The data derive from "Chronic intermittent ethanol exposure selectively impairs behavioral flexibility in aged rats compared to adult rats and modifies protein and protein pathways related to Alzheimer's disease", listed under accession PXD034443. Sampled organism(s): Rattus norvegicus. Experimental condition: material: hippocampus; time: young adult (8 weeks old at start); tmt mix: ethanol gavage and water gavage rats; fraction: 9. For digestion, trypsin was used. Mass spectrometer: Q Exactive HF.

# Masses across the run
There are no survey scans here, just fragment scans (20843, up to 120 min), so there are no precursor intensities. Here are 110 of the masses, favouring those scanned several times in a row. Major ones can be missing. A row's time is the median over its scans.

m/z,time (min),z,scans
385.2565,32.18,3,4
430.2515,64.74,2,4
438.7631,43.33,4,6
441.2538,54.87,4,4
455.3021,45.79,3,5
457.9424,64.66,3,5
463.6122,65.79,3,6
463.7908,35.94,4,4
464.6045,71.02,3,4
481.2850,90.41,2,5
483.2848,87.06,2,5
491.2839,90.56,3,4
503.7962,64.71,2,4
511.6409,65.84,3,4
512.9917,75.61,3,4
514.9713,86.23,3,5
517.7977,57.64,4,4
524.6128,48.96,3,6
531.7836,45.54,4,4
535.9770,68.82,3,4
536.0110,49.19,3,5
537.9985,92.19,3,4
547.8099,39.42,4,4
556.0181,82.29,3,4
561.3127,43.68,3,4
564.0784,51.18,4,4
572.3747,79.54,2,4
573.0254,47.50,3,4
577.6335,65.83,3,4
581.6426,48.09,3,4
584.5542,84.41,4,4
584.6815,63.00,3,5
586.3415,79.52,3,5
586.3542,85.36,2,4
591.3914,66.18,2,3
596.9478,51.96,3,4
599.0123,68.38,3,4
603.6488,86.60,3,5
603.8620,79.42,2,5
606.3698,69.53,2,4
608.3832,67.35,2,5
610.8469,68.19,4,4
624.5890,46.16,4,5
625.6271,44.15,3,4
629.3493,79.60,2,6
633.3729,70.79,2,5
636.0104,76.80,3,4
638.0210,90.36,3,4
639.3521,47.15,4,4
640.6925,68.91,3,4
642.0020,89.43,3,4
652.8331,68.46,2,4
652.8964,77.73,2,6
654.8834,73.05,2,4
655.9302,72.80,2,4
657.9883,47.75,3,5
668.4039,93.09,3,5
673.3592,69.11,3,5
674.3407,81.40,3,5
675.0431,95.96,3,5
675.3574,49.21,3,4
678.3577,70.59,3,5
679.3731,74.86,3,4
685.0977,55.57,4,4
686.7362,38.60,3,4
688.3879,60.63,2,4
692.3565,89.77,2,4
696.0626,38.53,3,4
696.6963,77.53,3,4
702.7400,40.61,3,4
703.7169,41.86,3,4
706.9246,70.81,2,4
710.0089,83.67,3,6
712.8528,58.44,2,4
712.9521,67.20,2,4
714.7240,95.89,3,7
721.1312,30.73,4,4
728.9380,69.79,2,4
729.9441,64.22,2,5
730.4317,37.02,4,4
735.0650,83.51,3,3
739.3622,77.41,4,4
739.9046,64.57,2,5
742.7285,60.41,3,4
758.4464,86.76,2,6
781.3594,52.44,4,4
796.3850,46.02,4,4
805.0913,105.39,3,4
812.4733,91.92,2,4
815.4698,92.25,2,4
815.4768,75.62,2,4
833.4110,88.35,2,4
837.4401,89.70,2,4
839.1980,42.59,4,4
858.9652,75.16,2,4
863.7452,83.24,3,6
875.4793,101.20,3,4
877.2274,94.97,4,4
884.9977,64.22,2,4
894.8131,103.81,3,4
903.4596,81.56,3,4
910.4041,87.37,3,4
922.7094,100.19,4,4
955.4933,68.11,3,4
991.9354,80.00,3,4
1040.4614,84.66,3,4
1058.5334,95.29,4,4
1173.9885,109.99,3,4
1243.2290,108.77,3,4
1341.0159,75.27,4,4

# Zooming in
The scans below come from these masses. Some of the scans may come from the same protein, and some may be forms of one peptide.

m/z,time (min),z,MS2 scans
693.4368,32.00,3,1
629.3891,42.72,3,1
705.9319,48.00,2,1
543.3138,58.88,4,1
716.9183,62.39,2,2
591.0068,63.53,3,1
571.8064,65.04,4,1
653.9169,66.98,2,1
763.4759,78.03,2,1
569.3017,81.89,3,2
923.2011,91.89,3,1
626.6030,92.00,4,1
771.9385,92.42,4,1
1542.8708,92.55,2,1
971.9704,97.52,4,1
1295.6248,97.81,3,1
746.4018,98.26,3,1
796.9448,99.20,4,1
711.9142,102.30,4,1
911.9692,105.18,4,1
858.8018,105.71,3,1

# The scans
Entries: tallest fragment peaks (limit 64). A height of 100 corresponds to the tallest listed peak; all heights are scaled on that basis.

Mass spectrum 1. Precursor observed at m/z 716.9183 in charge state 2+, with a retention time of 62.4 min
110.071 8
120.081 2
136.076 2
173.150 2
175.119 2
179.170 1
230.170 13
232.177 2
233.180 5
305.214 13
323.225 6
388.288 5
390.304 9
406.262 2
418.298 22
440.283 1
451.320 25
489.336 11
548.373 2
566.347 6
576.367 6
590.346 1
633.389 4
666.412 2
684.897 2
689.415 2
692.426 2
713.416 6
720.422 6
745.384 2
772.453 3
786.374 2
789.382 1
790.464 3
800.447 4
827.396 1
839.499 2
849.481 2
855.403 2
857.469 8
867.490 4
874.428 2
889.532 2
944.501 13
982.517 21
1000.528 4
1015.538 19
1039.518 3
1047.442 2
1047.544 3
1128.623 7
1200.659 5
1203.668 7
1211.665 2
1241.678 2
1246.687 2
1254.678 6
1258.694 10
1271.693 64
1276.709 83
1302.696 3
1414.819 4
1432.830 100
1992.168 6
Match: [TMTpro]-LASGSFDK[TMTpro]
Assignment confidence: confident, 99%
Alternatives: -
Peak annotations:
y1 451.320
y2 566.347
y3 713.416
y4 800.447
y5 857.469
y6 944.501
y7 1015.538
b1 418.298
b2 489.336
b3 576.367
b4 633.389
b5 720.422
b6 867.490
b7 982.517
b6-H2O 849.481
a1 390.304
a3 548.373
a5 692.426
a6 839.499
precursor 1432.830
imm(F) 120.081
intact tag 305.214

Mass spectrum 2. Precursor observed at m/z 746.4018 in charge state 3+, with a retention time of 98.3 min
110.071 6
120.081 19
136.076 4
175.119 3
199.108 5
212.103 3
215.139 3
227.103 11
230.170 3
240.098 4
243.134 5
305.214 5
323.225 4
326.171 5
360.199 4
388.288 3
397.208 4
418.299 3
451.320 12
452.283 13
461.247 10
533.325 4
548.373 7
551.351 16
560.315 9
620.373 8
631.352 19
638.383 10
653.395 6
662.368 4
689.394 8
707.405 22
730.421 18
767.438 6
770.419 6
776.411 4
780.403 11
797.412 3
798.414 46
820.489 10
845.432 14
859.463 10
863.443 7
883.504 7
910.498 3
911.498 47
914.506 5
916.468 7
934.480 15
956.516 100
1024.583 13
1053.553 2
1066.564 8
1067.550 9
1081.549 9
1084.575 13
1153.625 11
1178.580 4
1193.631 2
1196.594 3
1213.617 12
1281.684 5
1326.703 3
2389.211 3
Match: [TMTpro]-FVSC[Carbamidomethyl]LLEQPEVAVTGAGR
Assignment confidence: confident, 99%
Alternatives: -
Peak annotations:
y1 175.119
y4 360.199
y5 461.247
y6 560.315
y7 631.352
y8 730.421
y9 859.463
y10 956.516
y11 1084.575
y12 1213.617
y13 1326.703
b1 452.283
b2 551.351
b3 638.383
b4 798.414
b5 911.498
b6 1024.583
b7 1153.625
b8 1281.684
y11-H2O 1066.564
y11-NH3 1067.550
y12-NH3 1196.594
b3-H2O 620.373
b4-H2O 780.403
a4 770.419
a5 883.504
internal-PE-CO 199.108
internal-LE-CO 215.139
internal-PE 227.103
internal-LE 243.134
internal-PEV 326.171
internal-PEVA 397.208
imm(F) 120.081
intact tag 305.214

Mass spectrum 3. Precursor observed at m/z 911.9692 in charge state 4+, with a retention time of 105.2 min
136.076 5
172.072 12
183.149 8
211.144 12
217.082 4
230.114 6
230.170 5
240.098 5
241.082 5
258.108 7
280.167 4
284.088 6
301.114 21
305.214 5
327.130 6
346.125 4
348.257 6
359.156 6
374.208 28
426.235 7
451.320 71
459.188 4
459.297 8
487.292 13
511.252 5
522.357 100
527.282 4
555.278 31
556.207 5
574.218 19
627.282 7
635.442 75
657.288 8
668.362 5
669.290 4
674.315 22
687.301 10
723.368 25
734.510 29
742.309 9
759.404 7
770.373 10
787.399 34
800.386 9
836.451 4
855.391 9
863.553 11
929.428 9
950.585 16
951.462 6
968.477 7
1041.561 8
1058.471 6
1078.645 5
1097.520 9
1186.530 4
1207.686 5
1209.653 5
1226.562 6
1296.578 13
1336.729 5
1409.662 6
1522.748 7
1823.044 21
Match: NGEPLYIPVTQEPAPMTEDLLEEQSEVLAK[TMTpro]
Assignment confidence: probable, 90%
Alternatives: -
Peak annotations:
y1 451.320
y2 522.357
y3 635.442
y4 734.510
y5 863.553
y6 950.585
y7 1078.645
y8 1207.686
y9 1336.729
b2 172.072
b3 301.114
b5 511.252
b6 674.315
b7 787.399
b3-NH3 284.088
b6-NH3 657.288
b7-NH3 770.373
a7 759.404
internal-PL-CO 183.149
internal-PL 211.144
internal-SE 217.082
internal-TQ 230.114
internal-QE-H2O 240.098
internal-QE 258.108
internal-TED 346.125
internal-TQE 359.156
internal-PLY 374.208
internal-PVTQ 426.235
internal-PMTE 459.188
internal-PLYI 487.292
internal-PVTQE 555.278
internal-PMTED 574.218
internal-PAPMTE 627.282
internal-PMTEDL 687.301
imm(Y) 136.076
intact tag 305.214

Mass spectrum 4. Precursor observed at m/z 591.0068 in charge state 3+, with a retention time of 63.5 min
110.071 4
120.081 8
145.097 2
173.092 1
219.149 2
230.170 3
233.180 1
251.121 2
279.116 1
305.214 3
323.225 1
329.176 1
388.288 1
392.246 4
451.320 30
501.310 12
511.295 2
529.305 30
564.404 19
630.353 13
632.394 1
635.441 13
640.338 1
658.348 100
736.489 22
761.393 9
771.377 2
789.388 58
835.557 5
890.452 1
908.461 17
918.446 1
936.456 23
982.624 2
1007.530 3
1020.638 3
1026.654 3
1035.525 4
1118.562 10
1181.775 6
Match: [TMTpro]-SHEMFVTAIK[TMTpro]
Assignment confidence: confident, 99%
Alternatives: -
Peak annotations:
y1 451.320
y2 564.404
y3 635.441
y4 736.489
y5 835.557
y6 982.624
b1 392.246
b2 529.305
b3 658.348
b4 789.388
b5 936.456
b6 1035.525
b2-H2O 511.295
b3-H2O 640.338
b4-H2O 771.377
b5-H2O 918.446
b7-H2O 1118.562
a2 501.310
a3 630.353
a4 761.393
a5 908.461
a6 1007.530
internal-TA-CO 145.097
internal-TA 173.092
internal-MF-CO 251.121
internal-MF 279.116
imm(H) 110.071
imm(F) 120.081
intact tag 305.214

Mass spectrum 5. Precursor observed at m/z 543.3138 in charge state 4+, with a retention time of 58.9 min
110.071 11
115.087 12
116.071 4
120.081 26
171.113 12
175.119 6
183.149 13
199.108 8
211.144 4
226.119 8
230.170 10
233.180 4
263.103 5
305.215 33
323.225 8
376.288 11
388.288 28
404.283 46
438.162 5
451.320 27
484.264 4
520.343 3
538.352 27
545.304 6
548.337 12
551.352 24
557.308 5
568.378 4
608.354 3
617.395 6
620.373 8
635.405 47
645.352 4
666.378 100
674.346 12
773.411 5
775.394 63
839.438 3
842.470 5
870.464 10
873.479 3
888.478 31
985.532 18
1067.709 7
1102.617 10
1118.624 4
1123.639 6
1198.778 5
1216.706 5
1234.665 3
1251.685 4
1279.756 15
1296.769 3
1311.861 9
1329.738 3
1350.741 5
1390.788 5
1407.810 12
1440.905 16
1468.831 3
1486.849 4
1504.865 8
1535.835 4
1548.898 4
Match: [TMTpro]-VFDPQN[Ammonia-loss]DK[TMTpro]PSK[TMTpro]
Assignment confidence: possible, 50%
Alternatives: [TMTpro]-VFDPQ[Ammonia-loss]NDK[TMTpro]PSK[TMTpro] (unlikely, 25%)
The site of the modification is ambiguous.
Peak annotations (first sequence):
y1 451.320
y2 538.352
y3 635.405
y4 1067.709
y6 1279.756
y7 1407.810
y8 1504.865
b1 404.283
b2 551.352
b3 666.378
b8 1535.835
y2-H2O 520.343
y3-H2O 617.395
y7-NH3 1390.788
y8-H2O 1486.849
b5-H2O 873.479
a1 376.288
internal-PQ 226.119
internal-FD 263.103
internal-DPQN[Ammonia-loss] 438.162
internal-DK[TMTpro] 548.337
internal-N[Ammonia-loss]DK[TMTpro] 645.352
internal-QN[Ammonia-loss]DK[TMTpro] 773.411
internal-PQN[Ammonia-loss]DK[TMTpro] 870.464
imm(F) 120.081
intact tag 305.215

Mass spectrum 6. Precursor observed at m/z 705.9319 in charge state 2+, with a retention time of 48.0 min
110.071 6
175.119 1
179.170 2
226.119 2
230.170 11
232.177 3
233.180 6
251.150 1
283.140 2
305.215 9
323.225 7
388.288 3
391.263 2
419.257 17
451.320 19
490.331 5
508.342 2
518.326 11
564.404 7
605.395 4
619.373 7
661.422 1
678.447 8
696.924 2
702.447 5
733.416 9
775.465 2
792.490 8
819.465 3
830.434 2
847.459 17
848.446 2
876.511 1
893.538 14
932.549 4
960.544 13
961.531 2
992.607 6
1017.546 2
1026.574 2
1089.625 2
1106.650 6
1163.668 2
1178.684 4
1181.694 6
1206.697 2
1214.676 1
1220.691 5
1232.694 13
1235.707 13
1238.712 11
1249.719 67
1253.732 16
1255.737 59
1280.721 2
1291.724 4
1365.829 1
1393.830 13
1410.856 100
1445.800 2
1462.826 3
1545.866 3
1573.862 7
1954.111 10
Match: [TMTpro]-NVTNNLK[TMTpro]
Assignment confidence: confident, 99%
Alternatives: -
Peak annotations:
y1 451.320
y2 564.404
y3 678.447
y4 792.490
y5 893.538
y6 992.607
b1 419.257
b2 518.326
b3 619.373
b4 733.416
b5 847.459
b6 960.544
y3-NH3 661.422
y4-NH3 775.465
y5-NH3 876.511
b5-NH3 830.434
a1 391.263
a2 490.331
a5 819.465
a6 932.549
precursor-H2O++ 696.924
precursor 1410.856
intact tag 305.215

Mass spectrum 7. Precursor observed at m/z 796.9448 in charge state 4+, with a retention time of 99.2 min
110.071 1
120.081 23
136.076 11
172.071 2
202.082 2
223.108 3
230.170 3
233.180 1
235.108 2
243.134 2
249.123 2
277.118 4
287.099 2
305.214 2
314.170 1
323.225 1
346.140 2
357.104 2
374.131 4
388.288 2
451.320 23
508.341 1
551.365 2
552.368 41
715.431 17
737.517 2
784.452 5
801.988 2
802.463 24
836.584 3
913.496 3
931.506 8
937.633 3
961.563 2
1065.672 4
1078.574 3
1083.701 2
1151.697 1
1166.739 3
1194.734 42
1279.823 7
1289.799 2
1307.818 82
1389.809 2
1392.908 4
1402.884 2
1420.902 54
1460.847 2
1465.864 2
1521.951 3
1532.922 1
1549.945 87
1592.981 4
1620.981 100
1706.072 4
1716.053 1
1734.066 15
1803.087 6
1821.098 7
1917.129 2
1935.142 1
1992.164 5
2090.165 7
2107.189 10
Match: [TMTpro]-K[TMTpro]VTEQLIEAISNGDFESYTK[TMTpro]
Assignment confidence: confident, 99%
Alternatives: -
Peak annotations:
y1 451.320
y2 552.368
y3 715.431
y4 802.463
y5 931.506
y6 1078.574
b1 737.517
b2 836.584
b3 937.633
b5 1194.734
b6 1307.818
b7 1420.902
b8 1549.945
b9 1620.981
b10 1734.066
b11 1821.098
b12 1935.142
b13 1992.164
b14 2107.189
y4-H2O 784.452
y5-H2O 913.496
b6-H2O 1289.799
b7-H2O 1402.884
b8-NH3 1532.922
b9-H2O++ 801.988
b10-H2O 1716.053
b11-H2O 1803.087
b12-H2O 1917.129
b14-NH3 2090.165
a5 1166.739
a6 1279.823
a7 1392.908
a8 1521.951
a9 1592.981
a10 1706.072
internal-NG 172.071
internal-SN 202.082
internal-IE 243.134
internal-FE-CO 249.123
internal-FE 277.118
internal-NGD 287.099
internal-IEA 314.170
internal-SNGD 374.131
imm(F) 120.081
imm(Y) 136.076
intact tag 305.214

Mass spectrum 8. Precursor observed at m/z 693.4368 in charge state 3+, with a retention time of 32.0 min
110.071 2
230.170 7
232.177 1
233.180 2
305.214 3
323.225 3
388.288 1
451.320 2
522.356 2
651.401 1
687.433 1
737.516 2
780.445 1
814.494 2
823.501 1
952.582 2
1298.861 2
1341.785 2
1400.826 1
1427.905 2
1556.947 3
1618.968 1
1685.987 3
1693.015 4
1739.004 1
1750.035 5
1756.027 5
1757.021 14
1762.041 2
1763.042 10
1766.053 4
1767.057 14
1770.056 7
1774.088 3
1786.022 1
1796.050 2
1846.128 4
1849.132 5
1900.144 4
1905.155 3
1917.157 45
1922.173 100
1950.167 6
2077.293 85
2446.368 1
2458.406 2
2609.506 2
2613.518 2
Match: [TMTpro]-K[TMTpro]K[TMTpro]EEEAK[TMTpro]
Assignment confidence: probable, 90%
Alternatives: -
Peak annotations:
y1 451.320
y2 522.356
y3 651.401
y4 780.445
y6 1341.785
b1 737.516
b3 1298.861
b4 1427.905
b5 1556.947
b6++ 814.494
precursor-H2O+++ 687.433
intact tag 305.214

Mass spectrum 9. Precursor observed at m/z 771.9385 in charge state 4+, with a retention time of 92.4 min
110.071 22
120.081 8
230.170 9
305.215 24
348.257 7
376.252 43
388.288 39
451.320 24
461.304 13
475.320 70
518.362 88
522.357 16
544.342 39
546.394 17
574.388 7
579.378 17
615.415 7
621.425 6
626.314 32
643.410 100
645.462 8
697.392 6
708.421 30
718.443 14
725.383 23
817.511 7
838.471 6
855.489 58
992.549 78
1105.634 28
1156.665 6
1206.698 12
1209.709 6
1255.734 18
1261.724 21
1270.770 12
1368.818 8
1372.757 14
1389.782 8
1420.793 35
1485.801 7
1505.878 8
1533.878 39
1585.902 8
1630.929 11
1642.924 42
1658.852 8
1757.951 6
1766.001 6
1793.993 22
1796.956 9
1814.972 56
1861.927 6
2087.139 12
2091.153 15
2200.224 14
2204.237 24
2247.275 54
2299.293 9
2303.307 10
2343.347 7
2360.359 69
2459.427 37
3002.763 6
Match: [TMTpro]-AVC[Trioxidation]VLK[TMTpro]GDGPVQGVIHFEQK[TMTpro]
Assignment confidence: probable, 90%
Alternatives: -
Peak annotations:
y1 451.320
y2 579.378
y3 708.421
y4 855.489
y5 992.549
y6 1105.634
y8 1261.724
y9 1389.782
y11 1585.902
y12 1642.924
y13 1757.951
y14 1814.972
y15 2247.275
y16 2360.359
y17 2459.427
b1 376.252
b2 475.320
b3 626.314
b4 725.383
b5 838.471
b6 1270.770
y9-NH3 1372.757
y14-H2O 1796.956
y16-NH3 2343.347
a1 348.257
a4 697.392
internal-LK[TMTpro] 546.394
internal-VLK[TMTpro] 645.462
internal-LK[TMTpro]GD 718.443
imm(H) 110.071
imm(F) 120.081
intact tag 305.215

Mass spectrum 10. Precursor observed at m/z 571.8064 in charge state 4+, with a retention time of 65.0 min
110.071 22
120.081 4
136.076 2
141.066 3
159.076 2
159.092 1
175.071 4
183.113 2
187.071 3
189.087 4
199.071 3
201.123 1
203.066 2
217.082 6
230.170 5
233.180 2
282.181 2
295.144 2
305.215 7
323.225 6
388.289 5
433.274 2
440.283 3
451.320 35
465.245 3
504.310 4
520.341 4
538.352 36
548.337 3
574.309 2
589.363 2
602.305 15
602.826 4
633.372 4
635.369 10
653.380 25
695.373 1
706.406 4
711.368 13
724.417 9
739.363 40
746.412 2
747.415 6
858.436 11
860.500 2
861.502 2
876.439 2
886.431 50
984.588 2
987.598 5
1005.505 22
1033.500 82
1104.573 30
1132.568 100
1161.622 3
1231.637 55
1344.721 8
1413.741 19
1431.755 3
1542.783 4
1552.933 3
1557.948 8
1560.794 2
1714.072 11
Match: [TMTpro]-C[Carbamidomethyl]HHFFVVLSEADSK[TMTpro]
Assignment confidence: confident, 99%
Alternatives: -
Peak annotations:
y1 451.320
y2 538.352
y3 653.380
y4 724.417
b1 465.245
b2 602.305
b3 739.363
b4 886.431
b5 1033.500
b6 1132.568
b7 1231.637
b8 1344.721
b9 1431.755
b10 1560.794
y2-H2O 520.341
y3-H2O 635.369
y4-H2O 706.406
b9-H2O 1413.741
b10-H2O 1542.783
a2 574.309
a3 711.368
a4 858.436
a5 1005.505
a6 1104.573
internal-AD-CO 159.076
internal-DS-CO 175.071
internal-LS-H2O 183.113
internal-AD 187.071
internal-SE-CO 189.087
internal-SE-H2O 199.071
internal-LS 201.123
internal-DS 203.066
internal-SE 217.082
internal-FF 295.144
imm(H) 110.071
imm(F) 120.081
intact tag 305.215

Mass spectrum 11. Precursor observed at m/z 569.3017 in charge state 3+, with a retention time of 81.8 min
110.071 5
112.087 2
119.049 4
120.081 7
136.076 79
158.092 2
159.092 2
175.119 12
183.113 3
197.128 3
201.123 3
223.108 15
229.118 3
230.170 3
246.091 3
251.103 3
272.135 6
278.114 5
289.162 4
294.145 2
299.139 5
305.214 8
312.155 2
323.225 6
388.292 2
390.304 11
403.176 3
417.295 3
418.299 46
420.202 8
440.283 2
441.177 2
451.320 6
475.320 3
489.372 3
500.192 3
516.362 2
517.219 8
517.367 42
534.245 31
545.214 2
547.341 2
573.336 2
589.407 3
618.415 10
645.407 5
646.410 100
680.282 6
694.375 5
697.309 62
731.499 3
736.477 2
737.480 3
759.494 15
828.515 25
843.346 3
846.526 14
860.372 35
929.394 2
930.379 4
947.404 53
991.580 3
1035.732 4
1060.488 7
Match: [TMTpro]-IVEISYYNMNR
Assignment confidence: confident, 99%
Alternatives: -
Peak annotations:
y1 175.119
y2 289.162
y3 420.202
y4 534.245
y5 697.309
y6 860.372
y7 947.404
y8 1060.488
b1 418.299
b2 517.367
b3 646.410
b4 759.494
b5 846.526
y1-NH3 158.092
y2-NH3 272.135
y3-NH3 403.176
y4-NH3 517.219
y5-NH3 680.282
y6-NH3 843.346
y7-H2O 929.394
y7-NH3 930.379
b5-H2O 828.515
b6-H2O 991.580
a1 390.304
a2 489.372
a3 618.415
a4 731.499
internal-IS-H2O 183.113
internal-IS 201.123
internal-SY-CO 223.108
internal-VE 229.118
internal-NM 246.091
internal-SY 251.103
internal-YN 278.114
internal-YYN 441.177
imm(R-NH3) 112.087
imm(Y) 136.076
intact tag 305.214

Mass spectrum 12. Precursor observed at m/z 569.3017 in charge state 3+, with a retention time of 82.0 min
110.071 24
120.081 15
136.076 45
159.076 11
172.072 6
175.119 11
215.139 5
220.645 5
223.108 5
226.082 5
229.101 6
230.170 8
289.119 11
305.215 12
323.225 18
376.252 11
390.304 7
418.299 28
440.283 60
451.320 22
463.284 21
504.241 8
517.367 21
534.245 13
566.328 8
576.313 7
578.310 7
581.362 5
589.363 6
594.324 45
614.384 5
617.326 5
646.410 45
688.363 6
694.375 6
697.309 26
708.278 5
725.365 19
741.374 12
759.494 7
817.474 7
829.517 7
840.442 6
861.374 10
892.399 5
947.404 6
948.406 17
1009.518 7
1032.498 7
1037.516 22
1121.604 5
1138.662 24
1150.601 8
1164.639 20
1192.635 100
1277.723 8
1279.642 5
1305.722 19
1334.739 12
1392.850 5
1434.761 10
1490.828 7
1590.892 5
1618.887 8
Same precursor as scan 11 and at about the same time. Recurring here: that scan's b1, b2, b3, b4, y1, y4, y5 and y7.
Match: [TMTpro]-IVEISYYNMNR
Assignment confidence: confident, 99%
Alternatives: -
Peak annotations:
y1 175.119
y4 534.245
y5 697.309
y7 947.404
b1 418.299
b2 517.367
b3 646.410
b4 759.494
a1 390.304
imm(Y) 136.076
intact tag 305.215

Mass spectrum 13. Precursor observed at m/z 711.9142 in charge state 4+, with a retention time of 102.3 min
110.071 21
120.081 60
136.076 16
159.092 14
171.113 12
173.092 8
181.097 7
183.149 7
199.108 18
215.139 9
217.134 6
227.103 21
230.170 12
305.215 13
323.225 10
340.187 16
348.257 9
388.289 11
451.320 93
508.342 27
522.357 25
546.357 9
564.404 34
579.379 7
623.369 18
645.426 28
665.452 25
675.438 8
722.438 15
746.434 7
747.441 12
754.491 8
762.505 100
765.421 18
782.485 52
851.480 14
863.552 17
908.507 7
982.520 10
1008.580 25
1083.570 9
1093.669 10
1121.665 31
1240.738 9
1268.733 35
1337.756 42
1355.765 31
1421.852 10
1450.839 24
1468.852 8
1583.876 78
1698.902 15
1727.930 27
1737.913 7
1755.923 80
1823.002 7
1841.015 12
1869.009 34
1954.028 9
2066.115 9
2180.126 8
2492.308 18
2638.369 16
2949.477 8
Match: [TMTpro]-GIAVHPELFSIDN[Deamidated]GLLTPTLK[TMTpro]
Assignment confidence: probable, 95%
Alternatives: -
Peak annotations:
y1 451.320
y2 564.404
y3 665.452
y4 762.505
y5 863.552
b3 546.357
b4 645.426
b5 782.485
b7 1008.580
b8 1121.665
b9 1268.733
b10 1355.765
b11 1468.852
b12 1583.876
b13 1698.902
b14 1755.923
b15 1869.009
b10-H2O 1337.756
b11-H2O 1450.839
b14-H2O 1737.913
b17-NH3 2066.115
a5 754.491
a8 1093.669
a9 1240.738
a14 1727.930
a15 1841.015
internal-AV 171.113
internal-TP-H2O 181.097
internal-TP 199.108
internal-LT 215.139
internal-PE 227.103
internal-PEL 340.187
imm(H) 110.071
imm(F) 120.081
intact tag 305.215

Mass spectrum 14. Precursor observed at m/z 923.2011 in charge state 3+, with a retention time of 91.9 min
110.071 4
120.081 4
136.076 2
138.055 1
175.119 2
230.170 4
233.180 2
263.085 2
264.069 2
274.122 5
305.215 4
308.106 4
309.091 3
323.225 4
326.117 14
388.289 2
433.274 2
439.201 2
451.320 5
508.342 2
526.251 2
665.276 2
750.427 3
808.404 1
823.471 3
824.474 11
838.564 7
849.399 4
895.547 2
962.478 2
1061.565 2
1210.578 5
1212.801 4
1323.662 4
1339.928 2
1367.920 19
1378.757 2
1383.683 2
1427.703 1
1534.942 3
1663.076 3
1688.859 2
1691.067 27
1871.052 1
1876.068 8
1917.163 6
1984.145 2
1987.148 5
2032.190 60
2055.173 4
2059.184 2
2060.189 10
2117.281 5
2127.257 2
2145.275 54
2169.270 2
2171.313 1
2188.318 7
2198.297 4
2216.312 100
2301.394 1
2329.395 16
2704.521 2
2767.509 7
Match: [TMTpro]-TK[TMTpro]PK[TMTpro]PPEPEDLAIIC[Carbamidomethyl]F
Assignment confidence: confident, 99%
Alternatives: -
Peak annotations:
y2 326.117
y3 439.201
b2 838.564
b4 1367.920
b7 1691.067
b9 1917.163
b10 2032.190
b11 2145.275
b12 2216.312
b13 2329.395
y2-H2O 308.106
b11-H2O 2127.257
b12-H2O 2198.297
a4 1339.928
a7 1663.076
a11 2117.281
a12 2188.318
a13 2301.394
internal-IC[Carbamidomethyl] 274.122
internal-PEDLA 526.251
internal-PPEPED 665.276
imm(F) 120.081
intact tag 305.215

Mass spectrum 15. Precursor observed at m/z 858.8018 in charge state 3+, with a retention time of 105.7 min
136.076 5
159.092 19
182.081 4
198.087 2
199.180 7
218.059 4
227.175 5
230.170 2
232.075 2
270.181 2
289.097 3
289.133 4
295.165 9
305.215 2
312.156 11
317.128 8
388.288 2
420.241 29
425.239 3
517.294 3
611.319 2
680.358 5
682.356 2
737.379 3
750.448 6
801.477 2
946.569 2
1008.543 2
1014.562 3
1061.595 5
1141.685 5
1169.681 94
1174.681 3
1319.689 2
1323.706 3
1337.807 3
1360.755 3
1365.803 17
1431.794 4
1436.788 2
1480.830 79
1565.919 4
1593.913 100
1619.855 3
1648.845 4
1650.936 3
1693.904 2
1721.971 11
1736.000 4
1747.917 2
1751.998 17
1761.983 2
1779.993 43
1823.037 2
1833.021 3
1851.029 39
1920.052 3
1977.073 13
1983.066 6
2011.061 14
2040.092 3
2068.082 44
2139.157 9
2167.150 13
Match: [TMTpro]-DPYGK[TMTpro]PVDLWAC[Carbamidomethyl]GVILY
Assignment confidence: probable, 85%
Alternatives: [TMTpro]-DPYGK[TMTpro]PVDIWAC[Carbamidomethyl]GVILY (unlikely, 15%)
Leucine and isoleucine cannot be told apart here.
Peak annotations (first sequence):
y1 182.081
y2 295.165
b1 420.241
b2 517.294
b3 680.358
b4 737.379
b5 1169.681
b7 1365.803
b8 1480.830
b9 1593.913
b10 1779.993
b11 1851.029
b12 2011.061
b13 2068.082
b14 2167.150
y15-H2O 2040.092
b10-H2O 1761.983
b11-H2O 1833.021
a5 1141.685
a7 1337.807
a9 1565.919
a10 1751.998
a11 1823.037
a12 1983.066
a14 2139.157
internal-IL-CO 199.180
internal-C[Carbamidomethyl]G 218.059
internal-IL 227.175
internal-AC[Carbamidomethyl] 232.075
internal-GVI 270.181
internal-AC[Carbamidomethyl]G 289.097
internal-PVD 312.156
internal-C[Carbamidomethyl]GV 317.128
internal-PVDL 425.239
internal-PVDLW 611.319
internal-PVDLWA 682.356
internal-PYGK[TMTpro] 750.448
internal-PYGK[TMTpro]PV 946.569
imm(Y) 136.076
imm(W) 159.092
intact tag 305.215

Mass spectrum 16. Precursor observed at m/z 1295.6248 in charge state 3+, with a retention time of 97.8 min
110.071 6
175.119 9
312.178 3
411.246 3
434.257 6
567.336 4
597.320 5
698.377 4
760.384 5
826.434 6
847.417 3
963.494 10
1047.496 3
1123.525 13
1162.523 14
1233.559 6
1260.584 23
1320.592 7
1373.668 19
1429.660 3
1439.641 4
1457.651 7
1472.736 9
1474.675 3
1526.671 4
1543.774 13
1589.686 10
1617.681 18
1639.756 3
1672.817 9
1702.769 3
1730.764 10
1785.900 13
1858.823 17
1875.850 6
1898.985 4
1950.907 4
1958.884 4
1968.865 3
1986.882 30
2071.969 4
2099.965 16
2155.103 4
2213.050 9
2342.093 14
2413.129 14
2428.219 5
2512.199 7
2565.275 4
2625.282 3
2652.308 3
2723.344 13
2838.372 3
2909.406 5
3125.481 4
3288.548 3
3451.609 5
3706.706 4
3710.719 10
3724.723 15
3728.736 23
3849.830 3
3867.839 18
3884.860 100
Match: [TMTpro]-EYYSEADASHC[Carbamidomethyl]IQQILEAVLHC[Carbamidomethyl]HQMGVVHR
Assignment confidence: confident, 99%
Alternatives: -
Peak annotations:
y1 175.119
y2 312.178
y3 411.246
y5 567.336
y6 698.377
y7 826.434
y8 963.494
y9 1123.525
y10 1260.584
y11 1373.668
y12 1472.736
y13 1543.774
y14 1672.817
y15 1785.900
y16 1898.985
y18 2155.103
y20 2428.219
y21 2565.275
y22 2652.308
y23 2723.344
y24 2838.372
y25 2909.406
y27 3125.481
y28 3288.548
y29 3451.609
b1 434.257
b2 597.320
b3 760.384
b4 847.417
b6 1047.496
b7 1162.523
b8 1233.559
b9 1320.592
b10 1457.651
b11 1617.681
b12 1730.764
b13 1858.823
b14 1986.882
b15 2099.965
b16 2213.050
b17 2342.093
b18 2413.129
b19 2512.199
b20 2625.282
b29 3710.719
b10-H2O 1439.641
b14-H2O 1968.865
a10 1429.660
a11 1589.686
a12 1702.769
a14 1958.884
a15 2071.969
precursor 3884.860
imm(H) 110.071

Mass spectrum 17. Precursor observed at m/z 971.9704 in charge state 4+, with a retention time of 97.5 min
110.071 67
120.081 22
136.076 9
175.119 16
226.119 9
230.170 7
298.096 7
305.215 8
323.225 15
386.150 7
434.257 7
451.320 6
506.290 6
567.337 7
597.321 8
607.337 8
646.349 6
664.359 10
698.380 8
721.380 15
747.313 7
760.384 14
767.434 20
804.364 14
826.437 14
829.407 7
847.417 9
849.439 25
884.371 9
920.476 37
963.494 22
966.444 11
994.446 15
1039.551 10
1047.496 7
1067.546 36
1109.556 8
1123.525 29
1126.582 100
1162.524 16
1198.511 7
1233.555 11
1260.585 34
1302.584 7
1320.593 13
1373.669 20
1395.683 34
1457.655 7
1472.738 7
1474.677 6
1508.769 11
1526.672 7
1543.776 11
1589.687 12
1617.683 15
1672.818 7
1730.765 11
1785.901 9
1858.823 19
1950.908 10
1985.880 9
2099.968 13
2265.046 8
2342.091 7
The same neutral mass as scan 16, in a different charge state and at about the same time. Recurring here: that scan's y8, y9, y10, y11, y12, y13, y14 and y15.
Match: [TMTpro]-EYYSEADASHC[Carbamidomethyl]IQQILEAVLHC[Carbamidomethyl]HQMGVVHR
Assignment confidence: confident, 99%
Alternatives: -
Peak annotations:
y1 175.119
y5 567.337
y6 698.380
y7 826.437
y8 963.494
y9 1123.525
y10 1260.585
y11 1373.669
y12 1472.738
y13 1543.776
y14 1672.818
y15 1785.901
b1 434.257
b2 597.321
b3 760.384
b4 847.417
b6 1047.496
b7 1162.524
b8 1233.555
b9 1320.593
b10 1457.655
b11 1617.683
b12 1730.765
b13 1858.823
b15 2099.968
b17 2342.091
b4-H2O 829.407
b9-H2O 1302.584
a11 1589.687
internal-HC[Carbamidomethyl] 298.096
imm(H) 110.071
imm(Y) 136.076
intact tag 305.215

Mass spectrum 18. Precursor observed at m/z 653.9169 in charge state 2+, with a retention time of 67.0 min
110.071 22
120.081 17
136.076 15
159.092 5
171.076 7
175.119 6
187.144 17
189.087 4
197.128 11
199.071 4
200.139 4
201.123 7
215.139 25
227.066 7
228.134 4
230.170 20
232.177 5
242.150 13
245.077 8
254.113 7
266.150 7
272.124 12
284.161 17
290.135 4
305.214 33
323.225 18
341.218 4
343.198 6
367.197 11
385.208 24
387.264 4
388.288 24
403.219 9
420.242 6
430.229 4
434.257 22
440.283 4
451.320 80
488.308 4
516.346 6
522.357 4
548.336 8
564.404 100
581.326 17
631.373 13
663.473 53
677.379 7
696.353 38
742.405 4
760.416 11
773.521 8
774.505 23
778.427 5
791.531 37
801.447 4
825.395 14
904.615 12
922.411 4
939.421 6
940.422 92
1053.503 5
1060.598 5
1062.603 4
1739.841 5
Match: ITSTLQVLK[TMTpro]
Assignment confidence: confident, 99%
Alternatives: -
Peak annotations:
y1 451.320
y2 564.404
y3 663.473
y4 791.531
y5 904.615
b2 215.139
b4 403.219
y4-H2O 773.521
y4-NH3 774.505
b2-H2O 197.128
b3-H2O 284.161
b4-H2O 385.208
a2 187.144
internal-TS-H2O 171.076
internal-TS 189.087
internal-QV-CO 200.139
internal-QV 228.134
internal-LQ 242.150
internal-TST-H2O 272.124
internal-TST 290.135
internal-LQV 341.218
internal-TLQ 343.198
internal-STLQ 430.229
intact tag 305.214

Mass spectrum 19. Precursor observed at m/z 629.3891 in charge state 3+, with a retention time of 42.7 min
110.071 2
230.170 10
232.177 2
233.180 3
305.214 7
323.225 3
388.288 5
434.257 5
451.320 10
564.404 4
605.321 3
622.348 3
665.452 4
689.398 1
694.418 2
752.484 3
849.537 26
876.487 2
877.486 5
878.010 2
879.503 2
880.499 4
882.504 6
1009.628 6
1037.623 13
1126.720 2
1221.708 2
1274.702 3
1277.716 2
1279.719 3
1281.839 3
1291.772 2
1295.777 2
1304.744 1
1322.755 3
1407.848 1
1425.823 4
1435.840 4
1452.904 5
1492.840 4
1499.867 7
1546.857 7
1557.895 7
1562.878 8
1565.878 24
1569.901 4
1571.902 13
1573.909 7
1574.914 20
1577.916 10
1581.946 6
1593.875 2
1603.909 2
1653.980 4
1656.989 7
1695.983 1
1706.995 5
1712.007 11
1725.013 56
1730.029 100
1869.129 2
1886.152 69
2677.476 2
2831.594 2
Match: [TMTpro]-EGNK[TMTpro]PSTLK[TMTpro]
Assignment confidence: confident, 99%
Alternatives: -
Peak annotations:
y1 451.320
y2 564.404
y3 665.452
y4 752.484
y5 849.537
y6 1281.839
y8 1452.904
b1 434.257
b3 605.321
b4 1037.623
b6 1221.708
b7 1322.755
b8 1435.840
b7-H2O 1304.744
a4 1009.628
a8 1407.848
precursor 1886.152
intact tag 305.214

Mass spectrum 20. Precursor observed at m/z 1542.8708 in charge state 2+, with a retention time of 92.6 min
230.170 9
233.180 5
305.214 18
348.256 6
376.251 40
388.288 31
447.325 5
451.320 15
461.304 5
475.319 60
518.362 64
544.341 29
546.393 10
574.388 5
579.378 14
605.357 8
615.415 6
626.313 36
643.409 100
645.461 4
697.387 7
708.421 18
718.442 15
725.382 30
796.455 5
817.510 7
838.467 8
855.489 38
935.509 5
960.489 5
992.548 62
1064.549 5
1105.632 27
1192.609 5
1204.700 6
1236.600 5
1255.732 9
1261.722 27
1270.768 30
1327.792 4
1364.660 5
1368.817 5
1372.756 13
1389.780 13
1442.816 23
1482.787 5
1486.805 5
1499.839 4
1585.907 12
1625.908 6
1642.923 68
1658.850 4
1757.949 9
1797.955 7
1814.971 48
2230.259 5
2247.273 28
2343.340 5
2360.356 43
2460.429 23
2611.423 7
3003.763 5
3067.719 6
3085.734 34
Same neutral mass as scan 9, in a different charge state and at about the same time. Recurring here: that scan's y8, y9, y11, y12, y13, y14, y15 and y16.
Match: [TMTpro]-AVC[Trioxidation]VLK[TMTpro]GDGPVQGVIHFEQK[TMTpro]
Assignment confidence: probable, 90%
Alternatives: -
Peak annotations:
y1 451.320
y2 579.378
y3 708.421
y4 855.489
y5 992.548
y6 1105.632
y7 1204.700
y8 1261.722
y9 1389.780
y11 1585.907
y12 1642.923
y13 1757.949
y14 1814.971
y15 2247.273
y16 2360.356
b1 376.251
b2 475.319
b3 626.313
b4 725.382
b5 838.467
b6 1270.768
b7 1327.792
b8 1442.816
b9 1499.839
b16 2230.259
y9-NH3 1372.756
y12-NH3 1625.908
y14-NH3 1797.955
y16-NH3 2343.340
a1 348.256
a2 447.325
a4 697.387
internal-LK[TMTpro] 546.393
internal-K[TMTpro]GD 605.357
internal-VLK[TMTpro] 645.461
internal-LK[TMTpro]GD 718.442
internal-C[Trioxidation]VLK[TMTpro] 796.455
intact tag 305.214

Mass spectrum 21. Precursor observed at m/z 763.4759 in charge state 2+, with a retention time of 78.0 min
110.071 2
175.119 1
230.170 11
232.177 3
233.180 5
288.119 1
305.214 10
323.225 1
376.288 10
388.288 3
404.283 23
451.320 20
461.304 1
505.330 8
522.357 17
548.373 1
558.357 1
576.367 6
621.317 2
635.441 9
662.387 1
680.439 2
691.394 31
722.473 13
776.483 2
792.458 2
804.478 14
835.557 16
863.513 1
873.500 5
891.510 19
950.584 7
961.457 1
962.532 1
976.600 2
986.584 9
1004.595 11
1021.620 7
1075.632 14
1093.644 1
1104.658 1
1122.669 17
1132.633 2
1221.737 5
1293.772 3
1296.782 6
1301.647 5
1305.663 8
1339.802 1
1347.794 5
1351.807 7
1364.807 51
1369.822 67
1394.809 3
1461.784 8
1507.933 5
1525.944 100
Match: [TMTpro]-VTADISLAK[TMTpro]
Assignment confidence: possible, 50%
Alternatives: [TMTpro]-VTADLSLAK[TMTpro] (possible, 50%)
Leucine and isoleucine cannot be told apart here.
Peak annotations (first sequence):
y1 451.320
y2 522.357
y3 635.441
y4 722.473
y5 835.557
y6 950.584
y7 1021.620
y8 1122.669
b1 404.283
b2 505.330
b3 576.367
b4 691.394
b5 804.478
b6 891.510
b7 1004.595
b8 1075.632
y8-H2O 1104.658
b3-H2O 558.357
b6-H2O 873.500
b7-H2O 986.584
a1 376.288
a3 548.373
a5 776.483
a6 863.513
a7 976.600
precursor 1525.944
internal-TAD 288.119
intact tag 305.214

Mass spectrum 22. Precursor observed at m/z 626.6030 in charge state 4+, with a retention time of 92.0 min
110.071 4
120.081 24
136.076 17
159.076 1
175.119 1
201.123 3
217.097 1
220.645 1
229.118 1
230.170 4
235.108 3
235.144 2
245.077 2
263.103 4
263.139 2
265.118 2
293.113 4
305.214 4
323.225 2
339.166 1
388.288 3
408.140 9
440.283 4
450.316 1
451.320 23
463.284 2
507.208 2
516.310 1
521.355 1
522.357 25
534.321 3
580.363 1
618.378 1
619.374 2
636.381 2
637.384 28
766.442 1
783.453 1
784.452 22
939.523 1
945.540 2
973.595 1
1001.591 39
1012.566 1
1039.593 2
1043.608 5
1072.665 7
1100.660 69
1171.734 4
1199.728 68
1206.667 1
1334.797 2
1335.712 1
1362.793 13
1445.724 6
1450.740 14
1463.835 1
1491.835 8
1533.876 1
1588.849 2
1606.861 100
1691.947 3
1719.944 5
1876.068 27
Match: unassigned

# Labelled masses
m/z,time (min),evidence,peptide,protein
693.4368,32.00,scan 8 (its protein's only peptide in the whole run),[TMTpro]-K[TMTpro]K[TMTpro]EEEAK[TMTpro],Nudcd3 (rests on one peptide)
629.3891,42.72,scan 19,[TMTpro]-EGNK[TMTpro]PSTLK[TMTpro],Pdzd8
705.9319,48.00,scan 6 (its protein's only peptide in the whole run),[TMTpro]-NVTNNLK[TMTpro],"RCG62531, isoform CRA_d (A6J6J9) (or a close relative) (rests on one peptide)"
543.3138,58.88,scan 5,[TMTpro]-VFDPQN[Ammonia-loss]DK[TMTpro]PSK[TMTpro] (only a guess),"Actin-related protein 2/3 complex subunit 3 (A6J198), if the peptide is right"
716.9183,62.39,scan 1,[TMTpro]-LASGSFDK[TMTpro],Tbl1xr1
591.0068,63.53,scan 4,[TMTpro]-SHEMFVTAIK[TMTpro],Arfgef2
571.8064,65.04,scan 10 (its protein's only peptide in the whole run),[TMTpro]-C[Carbamidomethyl]HHFFVVLSEADSK[TMTpro],Clpx (rests on one peptide)
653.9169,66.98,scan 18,ITSTLQVLK[TMTpro],Pdzd8
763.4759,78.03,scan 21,[TMTpro]-VTADISLAK[TMTpro] (I or L uncertain),Cacnb2 (or a close relative)
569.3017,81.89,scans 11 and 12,[TMTpro]-IVEISYYNMNR,Arfgef2
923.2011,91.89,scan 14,[TMTpro]-TK[TMTpro]PK[TMTpro]PPEPEDLAIIC[Carbamidomethyl]F,Acsl1
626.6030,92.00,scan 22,not assigned,-
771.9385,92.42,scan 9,[TMTpro]-AVC[Trioxidation]VLK[TMTpro]GDGPVQGVIHFEQK[TMTpro],Sod1
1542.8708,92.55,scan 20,[TMTpro]-AVC[Trioxidation]VLK[TMTpro]GDGPVQGVIHFEQK[TMTpro],Sod1
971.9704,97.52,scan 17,[TMTpro]-EYYSEADASHC[Carbamidomethyl]IQQILEAVLHC[Carbamidomethyl]HQMGVVHR,Camk2a (or a close relative)
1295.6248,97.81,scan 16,[TMTpro]-EYYSEADASHC[Carbamidomethyl]IQQILEAVLHC[Carbamidomethyl]HQMGVVHR,Camk2a (or a close relative)
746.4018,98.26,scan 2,[TMTpro]-FVSC[Carbamidomethyl]LLEQPEVAVTGAGR,Rab3gap1
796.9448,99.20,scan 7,[TMTpro]-K[TMTpro]VTEQLIEAISNGDFESYTK[TMTpro],Camk2a
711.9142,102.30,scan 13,[TMTpro]-GIAVHPELFSIDN[Deamidated]GLLTPTLK[TMTpro],Acsl1
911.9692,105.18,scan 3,NGEPLYIPVTQEPAPMTEDLLEEQSEVLAK[TMTpro],Rab3gap1
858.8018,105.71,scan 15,[TMTpro]-DPYGK[TMTpro]PVDLWAC[Carbamidomethyl]GVILY,Camk2a (or a close relative)

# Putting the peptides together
- Scans 2 and 3: 2 peptides of Rab3 GTPase-activating protein catalytic subunit (Fragments) (Rab3gap1, P69735). These scans cover residues 425-454 and 664-681 of its 775 residues.
- Scans 4, 11 and 12: 2 peptides of Brefeldin A-inhibited guanine nucleotide-exchange protein 2 (Arfgef2, Q7TSU1). These scans cover residues 431-440 and 1123-1133 of its 1791 residues.
- Scans 7, 15, 16 and 17: 3 peptides of Calcium/calmodulin-dependent protein kinase type II subunit alpha (Camk2a, P11275). These scans cover residues 105-134, 188-204 and 352-371 of its 478 residues. 2 of the peptides could also come from a close relative.
- Scans 13 and 14: 2 peptides of Long-chain-fatty-acid--CoA ligase 1 (Acsl1, P18163). These scans cover residues 261-276 and 656-676 of its 699 residues.
- Scans 18 and 19: 2 peptides of PDZ domain-containing protein 8 (Pdzd8, D3ZXY2). These scans cover residues 423-431 and 559-567 of its 1152 residues.